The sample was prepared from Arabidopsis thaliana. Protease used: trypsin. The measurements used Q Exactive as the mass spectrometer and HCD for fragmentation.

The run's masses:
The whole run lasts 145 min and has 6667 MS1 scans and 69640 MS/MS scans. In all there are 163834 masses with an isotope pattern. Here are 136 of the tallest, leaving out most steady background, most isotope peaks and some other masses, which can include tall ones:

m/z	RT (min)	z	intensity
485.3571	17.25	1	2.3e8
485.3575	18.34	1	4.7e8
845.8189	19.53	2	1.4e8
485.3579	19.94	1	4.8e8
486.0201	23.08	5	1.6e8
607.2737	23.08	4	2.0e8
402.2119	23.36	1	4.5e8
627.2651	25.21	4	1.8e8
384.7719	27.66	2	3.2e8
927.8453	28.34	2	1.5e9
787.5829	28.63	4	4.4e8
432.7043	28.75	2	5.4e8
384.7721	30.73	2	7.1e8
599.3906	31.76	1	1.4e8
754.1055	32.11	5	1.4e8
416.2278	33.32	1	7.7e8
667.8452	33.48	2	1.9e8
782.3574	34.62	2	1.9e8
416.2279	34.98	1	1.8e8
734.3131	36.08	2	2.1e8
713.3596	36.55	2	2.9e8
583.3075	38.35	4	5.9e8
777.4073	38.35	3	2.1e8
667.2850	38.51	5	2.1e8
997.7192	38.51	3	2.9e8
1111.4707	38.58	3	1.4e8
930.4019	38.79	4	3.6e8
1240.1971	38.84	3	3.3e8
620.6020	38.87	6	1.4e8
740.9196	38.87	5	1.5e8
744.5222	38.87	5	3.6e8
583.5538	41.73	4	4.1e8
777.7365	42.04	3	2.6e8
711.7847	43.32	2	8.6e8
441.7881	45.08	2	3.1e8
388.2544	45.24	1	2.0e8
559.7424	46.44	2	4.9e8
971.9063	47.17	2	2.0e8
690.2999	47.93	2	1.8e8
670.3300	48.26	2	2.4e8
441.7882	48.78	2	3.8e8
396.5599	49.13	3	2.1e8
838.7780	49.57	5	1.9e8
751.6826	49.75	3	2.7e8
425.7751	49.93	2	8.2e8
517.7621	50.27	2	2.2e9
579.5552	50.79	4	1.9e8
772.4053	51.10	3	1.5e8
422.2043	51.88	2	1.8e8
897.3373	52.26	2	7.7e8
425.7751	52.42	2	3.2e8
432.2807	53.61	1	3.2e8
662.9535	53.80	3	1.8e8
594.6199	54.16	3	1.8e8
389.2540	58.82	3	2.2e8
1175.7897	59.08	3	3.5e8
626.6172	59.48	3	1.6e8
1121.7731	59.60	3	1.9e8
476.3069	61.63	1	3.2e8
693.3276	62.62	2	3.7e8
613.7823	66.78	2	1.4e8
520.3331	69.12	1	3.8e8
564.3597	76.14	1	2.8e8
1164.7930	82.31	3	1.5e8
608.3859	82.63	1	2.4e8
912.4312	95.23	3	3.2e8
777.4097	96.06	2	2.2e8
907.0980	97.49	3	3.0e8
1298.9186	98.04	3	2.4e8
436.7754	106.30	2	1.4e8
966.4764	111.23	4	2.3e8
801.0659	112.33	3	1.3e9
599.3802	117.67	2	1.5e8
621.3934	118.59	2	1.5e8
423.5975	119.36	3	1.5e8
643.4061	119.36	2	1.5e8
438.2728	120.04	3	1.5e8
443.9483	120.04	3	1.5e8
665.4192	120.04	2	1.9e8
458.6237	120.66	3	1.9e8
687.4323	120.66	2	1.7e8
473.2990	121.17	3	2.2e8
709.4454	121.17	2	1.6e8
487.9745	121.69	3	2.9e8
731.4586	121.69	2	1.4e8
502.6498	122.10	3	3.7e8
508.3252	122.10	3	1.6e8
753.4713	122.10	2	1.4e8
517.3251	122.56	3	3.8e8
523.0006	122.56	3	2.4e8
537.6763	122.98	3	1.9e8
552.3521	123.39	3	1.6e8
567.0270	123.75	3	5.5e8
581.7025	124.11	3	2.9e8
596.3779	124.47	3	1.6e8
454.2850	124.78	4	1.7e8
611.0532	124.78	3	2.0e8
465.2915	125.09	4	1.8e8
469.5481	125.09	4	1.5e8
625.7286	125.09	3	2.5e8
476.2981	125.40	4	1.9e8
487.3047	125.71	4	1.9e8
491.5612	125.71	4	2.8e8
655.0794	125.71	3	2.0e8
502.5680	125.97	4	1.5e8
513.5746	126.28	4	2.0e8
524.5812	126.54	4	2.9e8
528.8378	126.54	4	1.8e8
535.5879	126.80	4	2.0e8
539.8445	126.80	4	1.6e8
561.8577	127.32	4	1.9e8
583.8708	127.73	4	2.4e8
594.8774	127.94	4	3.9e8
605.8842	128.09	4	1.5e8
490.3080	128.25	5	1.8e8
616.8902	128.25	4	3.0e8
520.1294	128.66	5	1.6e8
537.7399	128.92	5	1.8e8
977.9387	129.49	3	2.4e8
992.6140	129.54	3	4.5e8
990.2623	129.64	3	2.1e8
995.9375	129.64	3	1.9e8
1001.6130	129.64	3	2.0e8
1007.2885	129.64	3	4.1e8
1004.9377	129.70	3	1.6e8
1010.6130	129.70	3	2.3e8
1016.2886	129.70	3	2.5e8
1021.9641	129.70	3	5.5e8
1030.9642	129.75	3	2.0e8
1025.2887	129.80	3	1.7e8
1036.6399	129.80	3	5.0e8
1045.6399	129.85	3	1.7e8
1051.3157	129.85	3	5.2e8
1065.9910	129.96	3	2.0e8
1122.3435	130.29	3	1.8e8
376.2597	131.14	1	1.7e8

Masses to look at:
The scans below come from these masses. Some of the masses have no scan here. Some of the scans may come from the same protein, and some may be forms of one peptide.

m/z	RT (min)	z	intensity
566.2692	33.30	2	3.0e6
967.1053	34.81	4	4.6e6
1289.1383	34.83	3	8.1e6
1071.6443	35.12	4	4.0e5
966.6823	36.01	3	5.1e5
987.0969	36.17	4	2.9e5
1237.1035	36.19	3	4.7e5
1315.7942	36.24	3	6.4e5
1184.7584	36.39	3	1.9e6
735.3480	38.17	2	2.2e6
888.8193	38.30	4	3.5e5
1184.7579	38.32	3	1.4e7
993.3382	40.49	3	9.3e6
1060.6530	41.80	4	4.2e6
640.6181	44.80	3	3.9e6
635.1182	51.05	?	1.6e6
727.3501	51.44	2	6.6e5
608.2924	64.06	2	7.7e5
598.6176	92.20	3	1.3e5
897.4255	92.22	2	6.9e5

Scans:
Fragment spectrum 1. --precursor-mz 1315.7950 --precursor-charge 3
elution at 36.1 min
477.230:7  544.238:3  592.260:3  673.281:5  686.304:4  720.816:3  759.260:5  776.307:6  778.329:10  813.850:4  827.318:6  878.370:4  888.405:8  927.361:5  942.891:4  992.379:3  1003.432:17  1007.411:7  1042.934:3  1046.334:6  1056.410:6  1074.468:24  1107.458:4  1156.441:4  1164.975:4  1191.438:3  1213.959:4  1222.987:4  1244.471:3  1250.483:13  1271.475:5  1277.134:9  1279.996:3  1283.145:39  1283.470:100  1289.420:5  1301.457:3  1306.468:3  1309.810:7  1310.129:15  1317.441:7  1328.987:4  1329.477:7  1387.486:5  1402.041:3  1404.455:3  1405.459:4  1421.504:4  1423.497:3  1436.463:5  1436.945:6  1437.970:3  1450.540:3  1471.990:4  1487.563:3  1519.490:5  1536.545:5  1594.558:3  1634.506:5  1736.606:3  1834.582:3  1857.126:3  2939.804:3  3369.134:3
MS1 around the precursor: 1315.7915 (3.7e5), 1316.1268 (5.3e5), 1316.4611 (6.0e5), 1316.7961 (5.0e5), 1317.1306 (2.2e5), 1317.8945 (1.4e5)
Best candidate: REEEESKDAPAES(ph)DAEEEAEDDDNEGDDS(ph)DNESK, probability 95%
From: Calreticulin-1 (CRT1, O04151)
Ions assigned: {"477.230": "y4", "544.238": "b4", "592.260": "y5", "673.281": "b5", "686.304": "b12^2+", "720.816": "b13-H3PO4^2+", "759.260": "y6", "776.307": "y7-H3PO4", "778.329": "b14-H3PO4^2+", "813.850": "b15-H3PO4^2+", "827.318": "b14^2+", "878.370": "b16-H3PO4^2+", "888.405": "b7", "927.361": "b16^2+", "942.891": "b17-H3PO4^2+", "1003.432": "b8", "1007.411": "b18-H3PO4^2+", "1042.934": "b19-H3PO4^2+", "1046.334": "y9", "1056.410": "b18^2+", "1074.468": "b9", "1107.458": "b20-H3PO4^2+", "1156.441": "b20^2+", "1164.975": "b21-H3PO4^2+", "1191.438": "y11-H3PO4", "1213.959": "b21^2+", "1271.475": "b22^2+", "1279.996": "b23-H3PO4^2+", "1283.145": "precursor-H3PO4^3+", "1283.470": "precursor-H3PO4^3+ 13C", "1289.420": "y11", "1306.468": "y12-H3PO4", "1309.810": "precursor-H2O^3+", "1310.129": "precursor-NH3^3+", "1328.987": "b23^2+", "1387.486": "y25-H3PO4^2+", "1404.455": "y12", "1405.459": "y12 13C", "1421.504": "y13-H3PO4", "1436.463": "y25^2+", "1450.540": "b25^2+", "1471.990": "y26^2+", "1487.563": "b27-H3PO4^2+", "1519.490": "y13", "1536.545": "b27^2+", "1634.506": "y14", "1736.606": "y16-H3PO4", "1834.582": "y16"}

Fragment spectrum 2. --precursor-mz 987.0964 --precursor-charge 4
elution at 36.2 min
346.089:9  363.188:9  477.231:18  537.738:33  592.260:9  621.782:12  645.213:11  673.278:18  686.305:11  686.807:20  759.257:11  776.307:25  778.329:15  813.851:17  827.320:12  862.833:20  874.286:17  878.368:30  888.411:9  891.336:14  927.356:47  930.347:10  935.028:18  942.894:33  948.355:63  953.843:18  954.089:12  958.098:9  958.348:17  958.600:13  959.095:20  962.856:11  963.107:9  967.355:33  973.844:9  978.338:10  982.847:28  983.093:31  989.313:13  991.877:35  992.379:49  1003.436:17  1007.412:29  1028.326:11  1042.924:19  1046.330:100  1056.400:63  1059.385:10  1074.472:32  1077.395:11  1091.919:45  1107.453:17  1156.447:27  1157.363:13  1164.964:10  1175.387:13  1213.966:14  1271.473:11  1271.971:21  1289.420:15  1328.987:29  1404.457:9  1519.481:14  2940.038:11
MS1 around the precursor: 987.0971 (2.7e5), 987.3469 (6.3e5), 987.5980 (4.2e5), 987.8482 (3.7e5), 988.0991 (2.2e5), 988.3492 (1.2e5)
Same neutral mass as scan 1, in a different charge state and at about the same time. Shared peaks include scan 1's b23^2+, y4, y5, y6, y9, y11, y12 and y13.
Best candidate: REEEESKDAPAES(ph)DAEEEAEDDDNEGDDS(ph)DNESK, probability 99%
From: Calreticulin-1 (CRT1, O04151)
Ions assigned: {"346.089": "int. DDD", "363.188": "y3", "477.231": "y4", "537.738": "b9^2+", "592.260": "y5", "621.782": "b11^2+", "645.213": "y11^2+", "673.278": "b5", "686.305": "b12^2+", "759.257": "y6", "776.307": "y7-H3PO4", "778.329": "b14-H3PO4^2+", "813.851": "b15-H3PO4^2+", "827.320": "b14^2+", "862.833": "b15^2+", "874.286": "y7", "878.368": "b16-H3PO4^2+", "888.411": "b7", "891.336": "y8-H3PO4", "927.356": "b16^2+", "942.894": "b17-H3PO4^2+", "948.355": "y9-H3PO4", "967.355": "b25^3+", "982.847": "precursor-NH3^4+", "983.093": "precursor-NH3^4+ 13C", "989.313": "y8", "991.877": "b17^2+", "992.379": "b17^2+ 13C", "1003.436": "b8", "1007.412": "b18-H3PO4^2+", "1028.326": "y9-H2O", "1042.924": "b19-H3PO4^2+", "1046.330": "y9", "1056.400": "b18^2+", "1074.472": "b9", "1077.395": "y10-H3PO4", "1091.919": "b19^2+", "1107.453": "b20-H3PO4^2+", "1156.447": "b20^2+", "1157.363": "y10-H2O", "1164.964": "b21-H3PO4^2+", "1175.387": "y10", "1213.966": "b21^2+", "1271.473": "b22^2+", "1271.971": "b22^2+ 13C", "1289.420": "y11", "1328.987": "b23^2+", "1404.457": "y12", "1519.481": "y13", "2940.038": "b26-NH3"}

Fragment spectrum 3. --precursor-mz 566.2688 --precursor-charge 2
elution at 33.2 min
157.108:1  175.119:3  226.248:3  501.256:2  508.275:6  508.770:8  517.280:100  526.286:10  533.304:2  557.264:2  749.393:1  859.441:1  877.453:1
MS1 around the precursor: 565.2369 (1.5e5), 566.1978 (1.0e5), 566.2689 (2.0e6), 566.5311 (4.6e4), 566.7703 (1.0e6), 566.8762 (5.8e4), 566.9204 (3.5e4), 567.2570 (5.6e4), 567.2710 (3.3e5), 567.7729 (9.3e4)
Best candidate: RQFS(ph)EKTR, probability 95%
From: Serine/arginine repetitive matrix protein (At3g15110/F4B12_2, Q9LIM3)
Ions assigned: {"157.108": "y1-H2O", "175.119": "y1", "501.256": "b4-H3PO4", "517.280": "precursor-H3PO4^2+", "533.304": "y4", "557.264": "precursor-H2O^2+", "749.393": "y6-H3PO4", "859.441": "b7-H3PO4", "877.453": "y7-H3PO4"}

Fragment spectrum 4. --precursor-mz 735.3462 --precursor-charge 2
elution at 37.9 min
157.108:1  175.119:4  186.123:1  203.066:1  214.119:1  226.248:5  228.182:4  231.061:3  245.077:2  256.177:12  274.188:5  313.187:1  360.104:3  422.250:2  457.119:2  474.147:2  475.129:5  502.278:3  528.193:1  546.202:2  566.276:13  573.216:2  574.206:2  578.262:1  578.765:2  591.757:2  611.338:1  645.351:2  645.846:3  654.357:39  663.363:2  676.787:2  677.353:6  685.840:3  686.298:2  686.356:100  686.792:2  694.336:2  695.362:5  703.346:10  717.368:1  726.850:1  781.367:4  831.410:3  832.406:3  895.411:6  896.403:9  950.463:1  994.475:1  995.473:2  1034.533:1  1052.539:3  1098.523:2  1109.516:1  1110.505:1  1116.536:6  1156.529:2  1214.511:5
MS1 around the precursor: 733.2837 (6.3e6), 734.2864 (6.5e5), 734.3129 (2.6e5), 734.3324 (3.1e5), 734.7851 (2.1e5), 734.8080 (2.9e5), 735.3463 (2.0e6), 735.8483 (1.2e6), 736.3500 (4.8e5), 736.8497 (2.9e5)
Best candidate: RVPS(ph)TVAM(ox)EEVR, probability 90%
From: Phosphatidylinositol 4-kinase beta 1 (PI4KB1, Q9FMJ0)
Ions assigned: {"157.108": "y1-H2O", "175.119": "y1", "228.182": "a2", "256.177": "b2", "274.188": "y2", "422.250": "b4-H3PO4", "686.356": "precursor-H3PO4^2+", "703.346": "precursor-CH4SO^2+", "831.410": "y7-H2O", "950.463": "y8", "1098.523": "b10-H3PO4", "1116.536": "y10-H3PO4", "1214.511": "y10"}
Likely interfering peptide: DDENVNSQPFM(ox)R, charge 2, m/z 734.31; its peaks: b2 231.061, b3 360.104, b4 474.147, y4 566.276, b5 573.216, y5 694.336, y6 781.367, y7 895.411, y8 994.475

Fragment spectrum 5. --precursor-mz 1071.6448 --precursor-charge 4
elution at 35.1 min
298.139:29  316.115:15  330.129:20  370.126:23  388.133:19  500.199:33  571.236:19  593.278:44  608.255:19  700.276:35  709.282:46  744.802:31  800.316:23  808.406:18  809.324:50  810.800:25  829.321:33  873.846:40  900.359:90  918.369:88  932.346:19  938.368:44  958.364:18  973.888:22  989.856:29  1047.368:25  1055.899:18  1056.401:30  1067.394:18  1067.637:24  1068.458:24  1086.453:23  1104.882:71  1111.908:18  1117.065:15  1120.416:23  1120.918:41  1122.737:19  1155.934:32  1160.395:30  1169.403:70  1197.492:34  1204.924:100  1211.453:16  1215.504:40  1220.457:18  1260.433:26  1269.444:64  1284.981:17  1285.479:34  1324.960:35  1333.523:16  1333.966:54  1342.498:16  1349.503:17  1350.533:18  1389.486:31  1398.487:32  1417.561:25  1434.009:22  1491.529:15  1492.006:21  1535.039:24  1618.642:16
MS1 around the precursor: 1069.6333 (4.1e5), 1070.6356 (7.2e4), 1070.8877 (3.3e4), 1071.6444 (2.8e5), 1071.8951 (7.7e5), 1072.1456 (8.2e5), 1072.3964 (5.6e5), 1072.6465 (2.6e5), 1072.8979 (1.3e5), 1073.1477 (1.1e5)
Best candidate: EEEESKDAPAESDAEEEAEDDDNEGDDS(ph)DNESKSEETK, probability 90%; or EEEESKDAPAESDAEEEAEDDDNEGDDSDNES(ph)KSEETK, probability 5%
Too few site-determining ions to place the modification firmly.
From: Calreticulin-1 (CRT1, O04151)
Ions assigned (first sequence): {"298.139": "int. PAE", "316.115": "int. DAE", "330.129": "int. AEE", "370.126": "b3-H2O", "388.133": "b3", "500.199": "int. PAESD", "571.236": "int. PAESDA", "593.278": "y5", "608.255": "b11^2+", "700.276": "b13-H2O^2+", "709.282": "b13^2+", "744.802": "b14^2+", "800.316": "b15-H2O^2+", "808.406": "y7", "809.324": "b15^2+", "810.800": "y14^2+", "829.321": "b7-H2O", "873.846": "b16^2+", "900.359": "b8-H2O", "918.369": "b8", "932.346": "y16^2+", "938.368": "b17^2+", "973.888": "b18^2+", "989.856": "y17^2+", "1047.368": "y18^2+", "1055.899": "y19-H3PO4^2+", "1056.401": "y19-H3PO4^2+ 13C", "1067.394": "precursor-NH3^4+", "1067.637": "precursor-NH3^4+ 13C", "1068.458": "b10-H2O", "1086.453": "b10", "1104.882": "y19^2+", "1120.416": "y20-H3PO4^2+", "1120.918": "y20-H3PO4^2+ 13C", "1122.737": "y30^3+", "1155.934": "y21-H3PO4^2+", "1160.395": "y20-H2O^2+", "1169.403": "y20^2+", "1197.492": "b11-H2O", "1204.924": "y21^2+", "1215.504": "b11", "1220.457": "y22-H3PO4^2+", "1260.433": "y22-H2O^2+", "1269.444": "y22^2+", "1284.981": "y23-H3PO4^2+", "1285.479": "y23-H3PO4^2+ 13C", "1324.960": "y23-H2O^2+", "1333.523": "y11", "1333.966": "y23^2+", "1342.498": "y36^3+", "1349.503": "y24-H3PO4^2+", "1389.486": "y24-H2O^2+", "1398.487": "y24^2+", "1417.561": "b13", "1434.009": "y25^2+", "1491.529": "y26^2+", "1535.039": "y27^2+"}

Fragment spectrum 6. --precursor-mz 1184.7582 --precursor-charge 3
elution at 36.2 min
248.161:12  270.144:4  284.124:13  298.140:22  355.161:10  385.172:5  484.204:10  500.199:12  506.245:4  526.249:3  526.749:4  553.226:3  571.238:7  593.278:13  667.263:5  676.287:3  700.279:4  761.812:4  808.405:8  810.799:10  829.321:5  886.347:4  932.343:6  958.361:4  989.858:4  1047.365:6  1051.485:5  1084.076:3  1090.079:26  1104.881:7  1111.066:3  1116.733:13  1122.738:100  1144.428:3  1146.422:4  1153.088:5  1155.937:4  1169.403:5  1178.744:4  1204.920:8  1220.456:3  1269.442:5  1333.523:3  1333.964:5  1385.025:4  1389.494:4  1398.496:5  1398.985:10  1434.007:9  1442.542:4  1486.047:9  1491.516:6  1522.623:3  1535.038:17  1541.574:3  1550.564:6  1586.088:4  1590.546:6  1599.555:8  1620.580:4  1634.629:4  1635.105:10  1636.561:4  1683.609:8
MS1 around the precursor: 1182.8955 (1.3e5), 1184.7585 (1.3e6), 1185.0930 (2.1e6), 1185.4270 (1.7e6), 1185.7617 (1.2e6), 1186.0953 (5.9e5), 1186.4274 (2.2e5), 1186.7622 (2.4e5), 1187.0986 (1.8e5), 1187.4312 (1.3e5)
Against scan 5, the neutral mass is about 731.30 Da lighter. Shared peaks include scan 5's y21^2+, y22^2+, y23^2+, y24^2+, y25^2+, y26^2+, y27^2+ and y30^3+. Moved by the same mass: scan 5's b10 to 355.161 (b4 here), b11 to 484.204 (b5 here).
Best candidate: DAPAESDAEEEAEDDDNEGDDS(ph)DNESKSEETK, probability 99%
From: Calreticulin-1 (CRT1, O04151)
Ions assigned: {"248.161": "y2", "284.124": "b3", "298.140": "int. PAE", "355.161": "b4", "385.172": "int. PAES", "484.204": "b5", "500.199": "int. PAESD", "506.245": "y4", "526.249": "y9^2+", "526.749": "y9^2+ 13C", "553.226": "b6-H2O", "571.238": "b6", "593.278": "y5", "667.263": "y11^2+", "761.812": "y14-H3PO4^2+", "808.405": "y7", "810.799": "y14^2+", "886.347": "b9", "932.343": "y16^2+", "989.858": "y17^2+", "1047.365": "y18^2+", "1051.485": "y9", "1104.881": "y19^2+", "1122.738": "y30^3+", "1144.428": "b11", "1146.422": "y31^3+", "1155.937": "y21-H3PO4^2+", "1169.403": "y20^2+", "1178.744": "precursor-H2O^3+", "1204.920": "y21^2+", "1220.456": "y22-H3PO4^2+", "1269.442": "y22^2+", "1333.523": "y11", "1333.964": "y23^2+", "1385.025": "y25-H3PO4^2+", "1389.494": "y24-H2O^2+", "1398.496": "y24^2+", "1434.007": "y25^2+", "1442.542": "y26-H3PO4^2+", "1486.047": "y27-H3PO4^2+", "1491.516": "y26^2+", "1522.623": "y14-H3PO4", "1535.038": "y27^2+", "1550.564": "y28-H3PO4^2+", "1586.088": "y29-H3PO4^2+", "1590.546": "y28-H2O^2+", "1599.555": "y28^2+", "1620.580": "y14", "1683.609": "y30^2+"}

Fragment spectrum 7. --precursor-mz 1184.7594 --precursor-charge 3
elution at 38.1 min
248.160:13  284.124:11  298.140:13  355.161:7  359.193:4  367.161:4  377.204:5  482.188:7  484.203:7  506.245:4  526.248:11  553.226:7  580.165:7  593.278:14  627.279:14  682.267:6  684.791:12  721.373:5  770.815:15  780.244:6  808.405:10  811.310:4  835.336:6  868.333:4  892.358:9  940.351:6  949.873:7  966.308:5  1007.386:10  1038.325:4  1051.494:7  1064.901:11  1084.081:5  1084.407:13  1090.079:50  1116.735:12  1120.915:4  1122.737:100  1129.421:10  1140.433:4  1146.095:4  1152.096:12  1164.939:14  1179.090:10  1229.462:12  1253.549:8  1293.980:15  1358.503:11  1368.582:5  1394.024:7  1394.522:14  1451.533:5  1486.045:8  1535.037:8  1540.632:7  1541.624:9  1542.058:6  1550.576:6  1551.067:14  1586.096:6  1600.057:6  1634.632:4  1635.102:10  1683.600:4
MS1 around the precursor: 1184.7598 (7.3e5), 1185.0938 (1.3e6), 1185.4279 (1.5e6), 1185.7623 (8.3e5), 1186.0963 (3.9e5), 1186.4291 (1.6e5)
Same precursor as scan 6, but 2 min later. A modification may sit on another residue here, which would move the fragments between the two sites. Recurring here: scan 6's y4, y5, y7, y9, y9^2+, y27^2+, y30^2+ and y30^3+.
Best candidate: DAPAES(ph)DAEEEAEDDDNEGDDSDNESKSEETK, probability 99%
From: Calreticulin-1 (CRT1, O04151)
Ions assigned: {"248.160": "y2", "284.124": "b3", "298.140": "int. PAE", "355.161": "b4", "359.193": "y3-H2O", "377.204": "y3", "484.203": "b5", "506.245": "y4", "526.248": "y9^2+", "553.226": "b6-H3PO4", "580.165": "int. PAES(ph)D", "593.278": "y5", "627.279": "y11^2+", "684.791": "y12^2+", "721.373": "y6", "770.815": "y14^2+", "808.405": "y7", "835.336": "y15^2+", "868.333": "b9-H3PO4", "892.358": "y16^2+", "949.873": "y17^2+", "966.308": "b9", "1007.386": "y18^2+", "1051.494": "y9", "1064.901": "y19^2+", "1120.915": "y20-NH3^2+", "1122.737": "y30^3+", "1129.421": "y20^2+", "1152.096": "precursor-H3PO4^3+", "1164.939": "y21^2+", "1179.090": "precursor-NH3^3+", "1229.462": "y22^2+", "1253.549": "y11", "1293.980": "y23^2+", "1358.503": "y24^2+", "1368.582": "y12", "1394.024": "y25^2+", "1394.522": "y25^2+ 13C", "1451.533": "y26^2+", "1486.045": "y27-H3PO4^2+", "1535.037": "y27^2+", "1540.632": "y14", "1541.624": "y14 13C", "1550.576": "y28-H3PO4^2+", "1551.067": "y28-H3PO4^2+ 13C", "1586.096": "y29-H3PO4^2+", "1683.600": "y30^2+"}

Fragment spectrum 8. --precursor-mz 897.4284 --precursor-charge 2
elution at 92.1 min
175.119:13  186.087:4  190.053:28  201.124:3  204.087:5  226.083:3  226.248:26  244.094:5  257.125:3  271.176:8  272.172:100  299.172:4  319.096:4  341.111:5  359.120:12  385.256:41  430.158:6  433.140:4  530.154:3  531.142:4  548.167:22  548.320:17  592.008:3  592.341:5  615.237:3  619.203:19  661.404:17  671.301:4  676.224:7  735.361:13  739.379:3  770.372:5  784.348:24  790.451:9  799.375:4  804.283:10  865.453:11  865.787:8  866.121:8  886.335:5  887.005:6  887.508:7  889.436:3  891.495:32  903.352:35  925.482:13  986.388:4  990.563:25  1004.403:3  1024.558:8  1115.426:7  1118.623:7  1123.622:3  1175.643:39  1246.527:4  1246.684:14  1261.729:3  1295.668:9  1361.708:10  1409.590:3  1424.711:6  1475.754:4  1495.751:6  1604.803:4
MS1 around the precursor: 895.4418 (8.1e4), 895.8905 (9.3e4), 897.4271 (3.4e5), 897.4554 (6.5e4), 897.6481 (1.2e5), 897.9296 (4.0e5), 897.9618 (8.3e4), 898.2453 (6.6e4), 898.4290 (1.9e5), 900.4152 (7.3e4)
Best candidate: (ac)-M(ox)ENDAGQVTELYIPR, probability 90%
From: Small ribosomal subunit protein eS21z (RPS21B, Q9M337)
Ions assigned: {"175.119": "y1", "186.087": "int. GQ", "190.053": "b1", "201.124": "int. VT", "226.083": "int. EN-H2O", "244.094": "int. EN", "257.125": "int. AGQ", "272.172": "y2", "319.096": "b2", "341.111": "int. END-H2O", "359.120": "int. END", "385.256": "y3", "430.158": "int. ENDA", "433.140": "b3", "530.154": "b4-H2O", "531.142": "b4-NH3", "548.167": "b4", "548.320": "y4", "619.203": "b5", "661.404": "y5", "676.224": "b6", "790.451": "y6", "804.283": "b7", "891.495": "y7", "903.352": "b8", "986.388": "b9-H2O", "990.563": "y8", "1004.403": "b9", "1115.426": "b10-H2O", "1118.623": "y9", "1175.643": "y10", "1246.527": "b11", "1246.684": "y11", "1361.708": "y12", "1409.590": "b12", "1475.754": "y13", "1604.803": "y14"}

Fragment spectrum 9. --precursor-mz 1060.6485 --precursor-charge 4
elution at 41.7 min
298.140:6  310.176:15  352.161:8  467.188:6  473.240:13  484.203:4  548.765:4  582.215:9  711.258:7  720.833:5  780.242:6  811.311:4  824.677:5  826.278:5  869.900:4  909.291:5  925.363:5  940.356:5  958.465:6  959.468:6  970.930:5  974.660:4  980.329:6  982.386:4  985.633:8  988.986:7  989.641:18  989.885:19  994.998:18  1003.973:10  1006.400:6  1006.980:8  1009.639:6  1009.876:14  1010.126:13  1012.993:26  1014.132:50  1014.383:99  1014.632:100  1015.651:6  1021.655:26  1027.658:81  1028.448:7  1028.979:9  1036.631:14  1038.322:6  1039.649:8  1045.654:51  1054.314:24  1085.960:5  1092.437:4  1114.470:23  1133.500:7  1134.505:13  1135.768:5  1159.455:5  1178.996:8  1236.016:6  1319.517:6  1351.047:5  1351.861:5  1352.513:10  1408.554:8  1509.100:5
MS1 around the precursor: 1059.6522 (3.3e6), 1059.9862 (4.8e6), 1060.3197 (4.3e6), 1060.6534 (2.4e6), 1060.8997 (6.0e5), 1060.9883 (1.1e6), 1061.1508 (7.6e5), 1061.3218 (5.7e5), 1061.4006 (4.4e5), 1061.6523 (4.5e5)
Against scan 7, the neutral mass is about 687.31 Da heavier. Shared peaks include that scan's b5. Moved by the same mass, divided by the ion's charge: scan 7's y9^2+ to 869.900 (y15^2+ here), y11^2+ to 970.930 (y17^2+ here), y12^2+ to 1028.448 (y18^2+ here), y14^2+ to 1114.470 (y20^2+ here), y15^2+ to 1178.996 (y21^2+ here).
Best candidate: DAPAES(ph)DAEEEAEDDDNEGDDSDNESKSEETKEAEETK, probability 90%
From: Calreticulin-1 (CRT1, O04151)
Ions assigned: {"484.203": "b5", "869.900": "y15^2+", "970.930": "y17^2+", "982.386": "y26^3+", "1014.132": "y36^4+", "1014.383": "y36^4+ 13C", "1014.632": "y36^4+ 13C2", "1028.448": "y18^2+", "1085.960": "y19^2+", "1114.470": "y20^2+", "1178.996": "y21^2+", "1236.016": "y22^2+", "1351.047": "y24^2+", "1408.554": "y25^2+"}

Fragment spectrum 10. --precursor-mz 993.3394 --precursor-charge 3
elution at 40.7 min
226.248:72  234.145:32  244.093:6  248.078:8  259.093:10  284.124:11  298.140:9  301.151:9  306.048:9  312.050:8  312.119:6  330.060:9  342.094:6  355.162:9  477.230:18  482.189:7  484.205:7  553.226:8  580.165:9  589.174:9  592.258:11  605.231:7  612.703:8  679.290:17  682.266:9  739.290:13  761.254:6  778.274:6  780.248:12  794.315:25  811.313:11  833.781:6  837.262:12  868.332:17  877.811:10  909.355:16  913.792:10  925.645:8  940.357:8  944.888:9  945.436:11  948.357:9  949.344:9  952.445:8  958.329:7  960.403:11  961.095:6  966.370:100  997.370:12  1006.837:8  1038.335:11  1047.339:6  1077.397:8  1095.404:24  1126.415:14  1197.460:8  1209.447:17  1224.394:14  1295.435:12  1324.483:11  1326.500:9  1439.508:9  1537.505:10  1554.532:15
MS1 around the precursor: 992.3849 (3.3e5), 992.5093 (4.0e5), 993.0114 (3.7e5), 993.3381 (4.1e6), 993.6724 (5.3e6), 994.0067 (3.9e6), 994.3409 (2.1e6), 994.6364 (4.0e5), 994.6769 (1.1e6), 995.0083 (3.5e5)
Relative to scan 6, this peptide measures about 574.26 Da lighter. Shared peaks include scan 6's b3, b4 and b5. Shifted by that mass: that scan's y7 to 234.145 (y2 here), y9 to 477.230 (y4 here).
Best candidate: DAPAES(ph)DAEEEAEDDDNEGDDSDNESK, probability 99%
From: Calreticulin-1 (CRT1, O04151)
Ions assigned: {"234.145": "y2", "244.093": "int. NE", "259.093": "int. EE", "284.124": "b3", "298.140": "int. PAE", "355.162": "b4", "477.230": "y4", "484.205": "b5", "553.226": "b6-H3PO4", "580.165": "int. PAES(ph)D", "592.258": "y5", "605.231": "y11^2+", "679.290": "y6", "739.290": "b8-H3PO4", "794.315": "y7", "833.781": "y15-NH3^2+", "837.262": "b8", "868.332": "b9-H3PO4", "877.811": "y16^2+", "909.355": "y8", "948.357": "y9-H2O", "949.344": "y9-NH3", "966.370": "y9", "997.370": "b10-H3PO4", "1077.397": "y10-H2O", "1095.404": "y10", "1126.415": "b11-H3PO4", "1197.460": "b12-H3PO4", "1209.447": "y11", "1224.394": "b11", "1295.435": "b12", "1324.483": "y12", "1326.500": "b13-H3PO4", "1439.508": "y13", "1537.505": "y14-NH3", "1554.532": "y14"}

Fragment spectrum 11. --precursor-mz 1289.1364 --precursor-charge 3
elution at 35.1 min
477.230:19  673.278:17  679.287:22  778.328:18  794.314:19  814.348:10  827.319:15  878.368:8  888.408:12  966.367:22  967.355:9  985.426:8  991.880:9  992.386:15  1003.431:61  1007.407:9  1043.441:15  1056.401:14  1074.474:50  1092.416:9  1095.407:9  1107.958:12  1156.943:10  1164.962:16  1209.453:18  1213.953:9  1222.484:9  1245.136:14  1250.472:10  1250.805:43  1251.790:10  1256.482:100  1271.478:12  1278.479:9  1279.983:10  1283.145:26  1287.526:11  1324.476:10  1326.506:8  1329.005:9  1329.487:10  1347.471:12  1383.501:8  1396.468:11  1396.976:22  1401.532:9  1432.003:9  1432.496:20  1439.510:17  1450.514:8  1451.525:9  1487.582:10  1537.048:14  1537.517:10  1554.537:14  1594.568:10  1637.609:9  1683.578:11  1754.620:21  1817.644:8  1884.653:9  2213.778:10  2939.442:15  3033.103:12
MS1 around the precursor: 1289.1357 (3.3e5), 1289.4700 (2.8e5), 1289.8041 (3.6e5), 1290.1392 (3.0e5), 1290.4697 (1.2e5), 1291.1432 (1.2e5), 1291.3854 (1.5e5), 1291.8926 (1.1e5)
Relative to scan 2, the neutral mass is about 79.97 Da lighter. Recurring here: that scan's b9, b14^2+, b17^2+, b18^2+, b21^2+, b22^2+, b23^2+ and y4. Shifted by that mass: that scan's y6 to 679.287, y7 to 794.314, y9 to 966.367, y10 to 1095.407, y11 to 1209.453.
Best candidate: REEEESKDAPAES(ph)DAEEEAEDDDNEGDDSDNESK, probability 99%
From: Calreticulin-1 (CRT1, O04151)
Ions assigned: {"477.230": "y4", "673.278": "b5", "679.287": "y6", "778.328": "b14-H3PO4^2+", "794.314": "y7", "827.319": "b14^2+", "878.368": "b16-H3PO4^2+", "888.408": "b7", "966.367": "y9", "985.426": "b8-H2O", "991.880": "b17^2+", "992.386": "b17^2+ 13C", "1003.431": "b8", "1007.407": "b18-H3PO4^2+", "1056.401": "b18^2+", "1074.474": "b9", "1095.407": "y10", "1164.962": "b21-H3PO4^2+", "1209.453": "y11", "1213.953": "b21^2+", "1222.484": "b22-H3PO4^2+", "1256.482": "precursor-H3PO4^3+", "1271.478": "b22^2+", "1279.983": "b23-H3PO4^2+", "1283.145": "precursor-H2O^3+", "1324.476": "y12", "1329.005": "b23^2+", "1347.471": "y25-H3PO4^2+", "1396.468": "y25^2+", "1396.976": "y25^2+ 13C", "1401.532": "b25-H3PO4^2+", "1432.003": "y26^2+", "1432.496": "y26^2+ 13C", "1439.510": "y13", "1450.514": "b25^2+", "1487.582": "b27-H3PO4^2+", "1537.517": "y14-NH3", "1554.537": "y14", "1637.609": "b29^2+", "1683.578": "y15", "1754.620": "y16"}

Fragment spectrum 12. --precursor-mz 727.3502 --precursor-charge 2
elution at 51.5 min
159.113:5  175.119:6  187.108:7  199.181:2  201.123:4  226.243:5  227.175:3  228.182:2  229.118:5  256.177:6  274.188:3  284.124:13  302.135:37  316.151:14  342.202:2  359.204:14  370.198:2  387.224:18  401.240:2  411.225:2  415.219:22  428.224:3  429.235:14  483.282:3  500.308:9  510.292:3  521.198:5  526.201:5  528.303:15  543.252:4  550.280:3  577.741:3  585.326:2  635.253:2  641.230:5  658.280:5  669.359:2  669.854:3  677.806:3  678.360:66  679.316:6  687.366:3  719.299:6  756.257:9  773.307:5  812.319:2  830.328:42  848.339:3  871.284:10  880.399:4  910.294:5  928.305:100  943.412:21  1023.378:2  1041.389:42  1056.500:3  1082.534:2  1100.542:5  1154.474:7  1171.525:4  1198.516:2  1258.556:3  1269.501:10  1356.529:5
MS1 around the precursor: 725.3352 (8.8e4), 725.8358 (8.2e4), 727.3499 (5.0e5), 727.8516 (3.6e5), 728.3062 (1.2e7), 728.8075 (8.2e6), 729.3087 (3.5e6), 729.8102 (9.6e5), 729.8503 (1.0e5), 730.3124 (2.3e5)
Compared with scan 4, the neutral mass is about 15.99 Da lighter. Shared peaks include scan 4's b2, y1 and y2. Shifted by that mass: scan 4's y10 to 1198.516.
Best candidate: RVPS(ph)TVAMEEVR, probability 55%; or RVPST(ph)VAMEEVR, probability 35%
Too few site-determining ions to place the modification firmly.
From: Phosphatidylinositol 4-kinase beta 1 (PI4KB1, Q9FMJ0)
Ions assigned (first sequence): {"175.119": "y1", "228.182": "a2", "256.177": "b2", "274.188": "y2", "678.360": "precursor-H3PO4^2+", "1082.534": "b10-H3PO4", "1100.542": "y10-H3PO4", "1198.516": "y10"}

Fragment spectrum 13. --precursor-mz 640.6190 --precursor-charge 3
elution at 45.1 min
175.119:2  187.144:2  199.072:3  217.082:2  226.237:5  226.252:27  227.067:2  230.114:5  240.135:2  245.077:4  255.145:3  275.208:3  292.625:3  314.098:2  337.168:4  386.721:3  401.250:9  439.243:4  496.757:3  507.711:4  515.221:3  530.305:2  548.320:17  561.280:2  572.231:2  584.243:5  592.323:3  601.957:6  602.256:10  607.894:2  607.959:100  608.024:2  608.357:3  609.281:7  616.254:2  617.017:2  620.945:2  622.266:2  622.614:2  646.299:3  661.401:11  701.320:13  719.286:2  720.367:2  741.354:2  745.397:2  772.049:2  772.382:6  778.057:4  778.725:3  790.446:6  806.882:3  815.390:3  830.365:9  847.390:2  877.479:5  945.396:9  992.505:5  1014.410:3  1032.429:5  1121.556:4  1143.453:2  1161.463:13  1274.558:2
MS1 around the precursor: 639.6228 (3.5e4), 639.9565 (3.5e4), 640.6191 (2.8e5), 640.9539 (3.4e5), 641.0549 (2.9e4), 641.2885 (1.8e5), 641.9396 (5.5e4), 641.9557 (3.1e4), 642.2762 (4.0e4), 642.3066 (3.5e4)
Best candidate: DRDQSVEDSELFGS(ph)KK, probability 99%
From: Phosphatidylinositol 4-kinase beta 1 (PI4KB1, Q9FMJ0)
Ions assigned: {"199.072": "int. SE-H2O", "217.082": "int. SE", "227.067": "int. ED-H2O", "245.077": "int. ED", "275.208": "y2", "292.625": "b5-H2O^2+", "401.250": "y4-H3PO4", "439.243": "y8-H3PO4^2+", "496.757": "y9-H3PO4^2+", "507.711": "b9-H2O^2+", "515.221": "b4", "548.320": "y5-H3PO4", "561.280": "y10-H3PO4^2+", "572.231": "b10-H2O^2+", "584.243": "b5-H2O", "602.256": "b5", "607.959": "precursor-H3PO4^3+", "646.299": "y5", "661.401": "y6-H3PO4", "701.320": "b6", "790.446": "y7-H3PO4", "830.365": "b7", "877.479": "y8-H3PO4", "945.396": "b8", "992.505": "y9-H3PO4", "1014.410": "b9-H2O", "1032.429": "b9", "1121.556": "y10-H3PO4", "1143.453": "b10-H2O", "1161.463": "b10", "1274.558": "b11"}

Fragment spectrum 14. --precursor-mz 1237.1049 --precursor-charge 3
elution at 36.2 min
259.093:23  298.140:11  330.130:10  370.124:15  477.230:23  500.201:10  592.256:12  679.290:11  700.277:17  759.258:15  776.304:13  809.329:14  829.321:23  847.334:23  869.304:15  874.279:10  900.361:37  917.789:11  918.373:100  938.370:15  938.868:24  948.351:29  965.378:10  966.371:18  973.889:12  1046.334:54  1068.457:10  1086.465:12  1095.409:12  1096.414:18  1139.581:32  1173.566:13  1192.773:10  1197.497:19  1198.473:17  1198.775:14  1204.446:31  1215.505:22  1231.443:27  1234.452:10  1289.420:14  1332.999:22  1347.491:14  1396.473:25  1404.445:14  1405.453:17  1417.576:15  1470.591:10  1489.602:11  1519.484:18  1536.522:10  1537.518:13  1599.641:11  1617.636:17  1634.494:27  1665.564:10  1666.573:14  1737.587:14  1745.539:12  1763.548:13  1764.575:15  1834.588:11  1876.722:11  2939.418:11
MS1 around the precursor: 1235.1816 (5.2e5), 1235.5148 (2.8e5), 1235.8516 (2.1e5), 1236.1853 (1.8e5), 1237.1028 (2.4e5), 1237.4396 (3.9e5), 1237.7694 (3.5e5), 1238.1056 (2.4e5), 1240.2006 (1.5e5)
Relative to scan 11, this peptide measures about 156.09 Da lighter. Recurring here: that scan's y4 and y25^2+. Shifted by that mass: that scan's b8 to 847.334 (b7 here), b9 to 918.373 (b8 here).
Best candidate: EEEESKDAPAESDAEEEAEDDDNEGDDS(ph)DNESK, probability 98%
From: Calreticulin-1 (CRT1, O04151)
Ions assigned: {"259.093": "b2", "298.140": "int. PAE", "330.130": "int. AEE", "370.124": "b3-H2O", "477.230": "y4", "500.201": "int. PAESD", "592.256": "y5", "700.277": "b13-H2O^2+", "759.258": "y6", "776.304": "y7-H3PO4", "809.329": "b15^2+", "829.321": "b7-H2O", "847.334": "b7", "874.279": "y7", "900.361": "b8-H2O", "917.789": "y16^2+", "918.373": "b8", "938.370": "b17^2+", "938.868": "b17^2+ 13C", "948.351": "y9-H3PO4", "965.378": "b18-NH3^2+", "973.889": "b18^2+", "1046.334": "y9", "1068.457": "b10-H2O", "1086.465": "b10", "1197.497": "b11-H2O", "1198.473": "b11-NH3", "1204.446": "precursor-H3PO4^3+", "1215.505": "b11", "1231.443": "precursor-NH3^3+", "1289.420": "y11", "1347.491": "y25-H3PO4^2+", "1396.473": "y25^2+", "1404.445": "y12", "1405.453": "y12 13C", "1417.576": "b13", "1470.591": "b14-H2O", "1519.484": "y13", "1536.522": "y14-H3PO4", "1537.518": "y14-H3PO4 13C", "1599.641": "b15-H2O", "1617.636": "b15", "1634.494": "y14", "1665.564": "y15-H3PO4", "1666.573": "y15-H3PO4 13C", "1745.539": "y15-H2O", "1763.548": "y15", "1834.588": "y16"}

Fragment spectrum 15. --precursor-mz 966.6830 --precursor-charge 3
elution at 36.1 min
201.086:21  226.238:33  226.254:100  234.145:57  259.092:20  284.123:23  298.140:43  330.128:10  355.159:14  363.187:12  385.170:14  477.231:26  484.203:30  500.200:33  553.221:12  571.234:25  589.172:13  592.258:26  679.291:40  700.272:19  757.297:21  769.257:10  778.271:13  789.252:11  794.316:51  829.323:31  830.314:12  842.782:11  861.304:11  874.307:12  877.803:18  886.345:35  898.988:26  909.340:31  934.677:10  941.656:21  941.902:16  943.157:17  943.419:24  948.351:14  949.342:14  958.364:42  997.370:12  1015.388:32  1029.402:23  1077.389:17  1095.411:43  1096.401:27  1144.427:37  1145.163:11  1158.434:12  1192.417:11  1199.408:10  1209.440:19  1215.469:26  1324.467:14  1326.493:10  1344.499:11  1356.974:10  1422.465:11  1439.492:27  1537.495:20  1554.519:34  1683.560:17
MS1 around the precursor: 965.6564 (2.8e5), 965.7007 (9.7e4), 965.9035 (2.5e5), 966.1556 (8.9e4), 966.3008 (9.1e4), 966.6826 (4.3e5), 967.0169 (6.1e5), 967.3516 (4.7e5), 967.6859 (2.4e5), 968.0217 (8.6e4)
Relative to scan 10, the neutral mass is about 79.97 Da lighter. The peaks in common include scan 10's y7, y8, y10, y11, y12, y13, y14 and y16^2+. Shifted by that mass: scan 10's b8 to 757.297, b11 to 1144.427, b12 to 1215.469.
Best candidate: DAPAESDAEEEAEDDDNEGDDSDNESK, probability 99%
From: Calreticulin-1 (CRT1, O04151)
Ions assigned: {"201.086": "int. AE", "234.145": "y2", "259.092": "int. EE", "284.123": "b3", "298.140": "int. PAE", "330.128": "int. AEE", "355.159": "b4", "363.187": "y3", "385.170": "int. PAES", "477.231": "y4", "484.203": "b5", "500.200": "int. PAESD", "553.221": "b6-H2O", "571.234": "b6", "592.258": "y5", "679.291": "y6", "757.297": "b8", "769.257": "y14-NH3^2+", "794.316": "y7", "877.803": "y16^2+", "886.345": "b9", "909.340": "y8", "948.351": "y9-H2O", "949.342": "y9-NH3", "997.370": "b10-H2O", "1015.388": "b10", "1077.389": "y10-H2O", "1095.411": "y10", "1144.427": "b11", "1192.417": "y11-NH3", "1199.408": "y22-NH3^2+", "1209.440": "y11", "1215.469": "b12", "1324.467": "y12", "1326.493": "b13-H2O", "1344.499": "b13", "1422.465": "y13-NH3", "1439.492": "y13", "1537.495": "y14-NH3", "1554.519": "y14", "1683.560": "y15"}

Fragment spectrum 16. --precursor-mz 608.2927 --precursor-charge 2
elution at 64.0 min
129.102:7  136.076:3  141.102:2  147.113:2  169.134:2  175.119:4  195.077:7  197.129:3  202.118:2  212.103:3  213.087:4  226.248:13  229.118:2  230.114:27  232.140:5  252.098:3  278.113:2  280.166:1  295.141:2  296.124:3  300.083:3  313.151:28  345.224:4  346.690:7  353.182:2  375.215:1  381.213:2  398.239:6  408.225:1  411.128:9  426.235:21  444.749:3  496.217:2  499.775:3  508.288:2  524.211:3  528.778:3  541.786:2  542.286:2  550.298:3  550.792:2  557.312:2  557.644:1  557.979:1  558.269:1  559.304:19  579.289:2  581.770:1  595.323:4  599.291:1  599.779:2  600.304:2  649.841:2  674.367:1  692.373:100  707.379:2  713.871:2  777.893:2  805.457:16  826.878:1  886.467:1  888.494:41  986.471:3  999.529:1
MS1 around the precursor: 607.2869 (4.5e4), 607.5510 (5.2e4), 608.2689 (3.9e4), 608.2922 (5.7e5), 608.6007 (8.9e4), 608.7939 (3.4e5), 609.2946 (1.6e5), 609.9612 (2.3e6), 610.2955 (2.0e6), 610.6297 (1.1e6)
Best candidate: TQT(ph)LPSYLGR, probability 99%
From: Serine/arginine repetitive matrix protein (At3g15110/F4B12_2, Q9LIM3)
Ions assigned: {"136.076": "Imm-Y", "175.119": "y1", "202.118": "a2", "212.103": "b2-H2O", "213.087": "b2-NH3", "230.114": "b2", "232.140": "y2", "313.151": "b3-H3PO4", "345.224": "y3", "346.690": "y6^2+", "411.128": "b3", "426.235": "b4-H3PO4", "444.749": "y8-H3PO4^2+", "496.217": "a4", "508.288": "y4", "524.211": "b4", "559.304": "precursor-H3PO4^2+", "595.323": "y5", "599.291": "precursor-H2O^2+", "599.779": "precursor-NH3^2+", "674.367": "y6-H2O", "692.373": "y6", "805.457": "y7", "886.467": "b8-H3PO4", "888.494": "y8-H3PO4", "986.471": "y8"}

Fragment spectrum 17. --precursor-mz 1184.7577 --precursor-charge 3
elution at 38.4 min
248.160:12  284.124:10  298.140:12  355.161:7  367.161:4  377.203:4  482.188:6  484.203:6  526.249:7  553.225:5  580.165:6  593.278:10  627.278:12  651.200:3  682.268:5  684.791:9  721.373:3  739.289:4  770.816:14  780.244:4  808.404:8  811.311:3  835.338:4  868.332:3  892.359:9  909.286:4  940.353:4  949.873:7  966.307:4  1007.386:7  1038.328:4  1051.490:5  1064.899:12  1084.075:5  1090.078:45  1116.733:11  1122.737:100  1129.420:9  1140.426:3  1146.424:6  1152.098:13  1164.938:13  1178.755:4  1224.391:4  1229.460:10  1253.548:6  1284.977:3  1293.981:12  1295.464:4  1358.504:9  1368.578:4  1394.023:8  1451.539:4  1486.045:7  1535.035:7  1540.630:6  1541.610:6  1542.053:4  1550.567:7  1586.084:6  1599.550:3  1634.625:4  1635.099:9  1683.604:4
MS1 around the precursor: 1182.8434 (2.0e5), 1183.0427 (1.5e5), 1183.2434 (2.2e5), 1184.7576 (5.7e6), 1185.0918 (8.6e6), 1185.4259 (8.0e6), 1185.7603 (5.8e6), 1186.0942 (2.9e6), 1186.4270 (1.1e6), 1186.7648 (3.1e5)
The same precursor as scan 6, but 2 min later. A modification may sit on another residue here, which would move the fragments between the two sites. Recurring here: that scan's y5, y7, y9, y9^2+, y27^2+, y28^2+, y30^2+ and y30^3+.
Best candidate: DAPAES(ph)DAEEEAEDDDNEGDDSDNESKSEETK, probability 99%
From: Calreticulin-1 (CRT1, O04151)
Ions assigned: {"248.160": "y2", "284.124": "b3", "298.140": "int. PAE", "355.161": "b4", "377.203": "y3", "484.203": "b5", "526.249": "y9^2+", "553.225": "b6-H3PO4", "580.165": "int. PAES(ph)D", "593.278": "y5", "627.278": "y11^2+", "651.200": "b6", "684.791": "y12^2+", "721.373": "y6", "739.289": "b8-H3PO4", "770.816": "y14^2+", "808.404": "y7", "835.338": "y15^2+", "868.332": "b9-H3PO4", "892.359": "y16^2+", "949.873": "y17^2+", "966.307": "b9", "1007.386": "y18^2+", "1051.490": "y9", "1064.899": "y19^2+", "1122.737": "y30^3+", "1129.420": "y20^2+", "1152.098": "precursor-H3PO4^3+", "1164.938": "y21^2+", "1178.755": "precursor-H2O^3+", "1224.391": "b11", "1229.460": "y22^2+", "1253.548": "y11", "1284.977": "y23-H2O^2+", "1293.981": "y23^2+", "1358.504": "y24^2+", "1368.578": "y12", "1394.023": "y25^2+", "1451.539": "y26^2+", "1486.045": "y27-H3PO4^2+", "1535.035": "y27^2+", "1540.630": "y14", "1550.567": "y28-H3PO4^2+", "1586.084": "y29-H3PO4^2+", "1599.550": "y28^2+", "1634.625": "y30-H3PO4^2+", "1683.604": "y30^2+"}

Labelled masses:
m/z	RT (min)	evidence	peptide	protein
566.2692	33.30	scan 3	RQFS(ph)EKTR	Serine/arginine repetitive matrix protein (Q9LIM3)
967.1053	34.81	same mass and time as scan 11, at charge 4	REEEESKDAPAES(ph)DAEEEAEDDDNEGDDSDNESK	CRT1
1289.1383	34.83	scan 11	REEEESKDAPAES(ph)DAEEEAEDDDNEGDDSDNESK	CRT1
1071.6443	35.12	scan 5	EEEESKDAPAESDAEEEAEDDDNEGDDS(ph)DNESKSEETK (site uncertain)	CRT1
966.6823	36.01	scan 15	DAPAESDAEEEAEDDDNEGDDSDNESK	CRT1
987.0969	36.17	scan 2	REEEESKDAPAES(ph)DAEEEAEDDDNEGDDS(ph)DNESK	CRT1
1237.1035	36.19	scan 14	EEEESKDAPAESDAEEEAEDDDNEGDDS(ph)DNESK	CRT1
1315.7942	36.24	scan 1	REEEESKDAPAES(ph)DAEEEAEDDDNEGDDS(ph)DNESK	CRT1
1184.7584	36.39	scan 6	DAPAESDAEEEAEDDDNEGDDS(ph)DNESKSEETK	CRT1
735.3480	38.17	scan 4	RVPS(ph)TVAM(ox)EEVR	PI4KB1
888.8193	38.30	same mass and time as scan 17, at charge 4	DAPAES(ph)DAEEEAEDDDNEGDDSDNESKSEETK	CRT1
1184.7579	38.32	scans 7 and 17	DAPAES(ph)DAEEEAEDDDNEGDDSDNESKSEETK	CRT1
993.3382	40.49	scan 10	DAPAES(ph)DAEEEAEDDDNEGDDSDNESK	CRT1
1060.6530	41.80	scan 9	DAPAES(ph)DAEEEAEDDDNEGDDSDNESKSEETKEAEETK	CRT1
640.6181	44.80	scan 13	DRDQSVEDSELFGS(ph)KK	PI4KB1
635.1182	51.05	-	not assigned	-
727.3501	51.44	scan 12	RVPS(ph)TVAMEEVR (site uncertain)	PI4KB1
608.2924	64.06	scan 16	TQT(ph)LPSYLGR	Serine/arginine repetitive matrix protein (Q9LIM3)
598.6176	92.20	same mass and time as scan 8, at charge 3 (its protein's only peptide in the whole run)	(ac)-M(ox)ENDAGQVTELYIPR	RPS21B (rests on one peptide)
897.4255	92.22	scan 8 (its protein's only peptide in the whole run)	(ac)-M(ox)ENDAGQVTELYIPR	RPS21B (rests on one peptide)

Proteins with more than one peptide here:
- Scans 1, 2, 5, 6, 7, 9, 10, 11, 14, 15 and 17: 6 peptides of Calreticulin-1 (CRT1, O04151). These scans cover residues 369-413 of its 425 residues.
- Scans 3 and 16: 2 peptides of Serine/arginine repetitive matrix protein (At3g15110/F4B12_2, Q9LIM3). These scans cover residues 106-113 and 165-174 of its 339 residues.
- Scans 4, 12 and 13: 2 peptides of Phosphatidylinositol 4-kinase beta 1 (PI4KB1, Q9FMJ0). These scans cover residues 501-516 and 782-793 of its 1121 residues.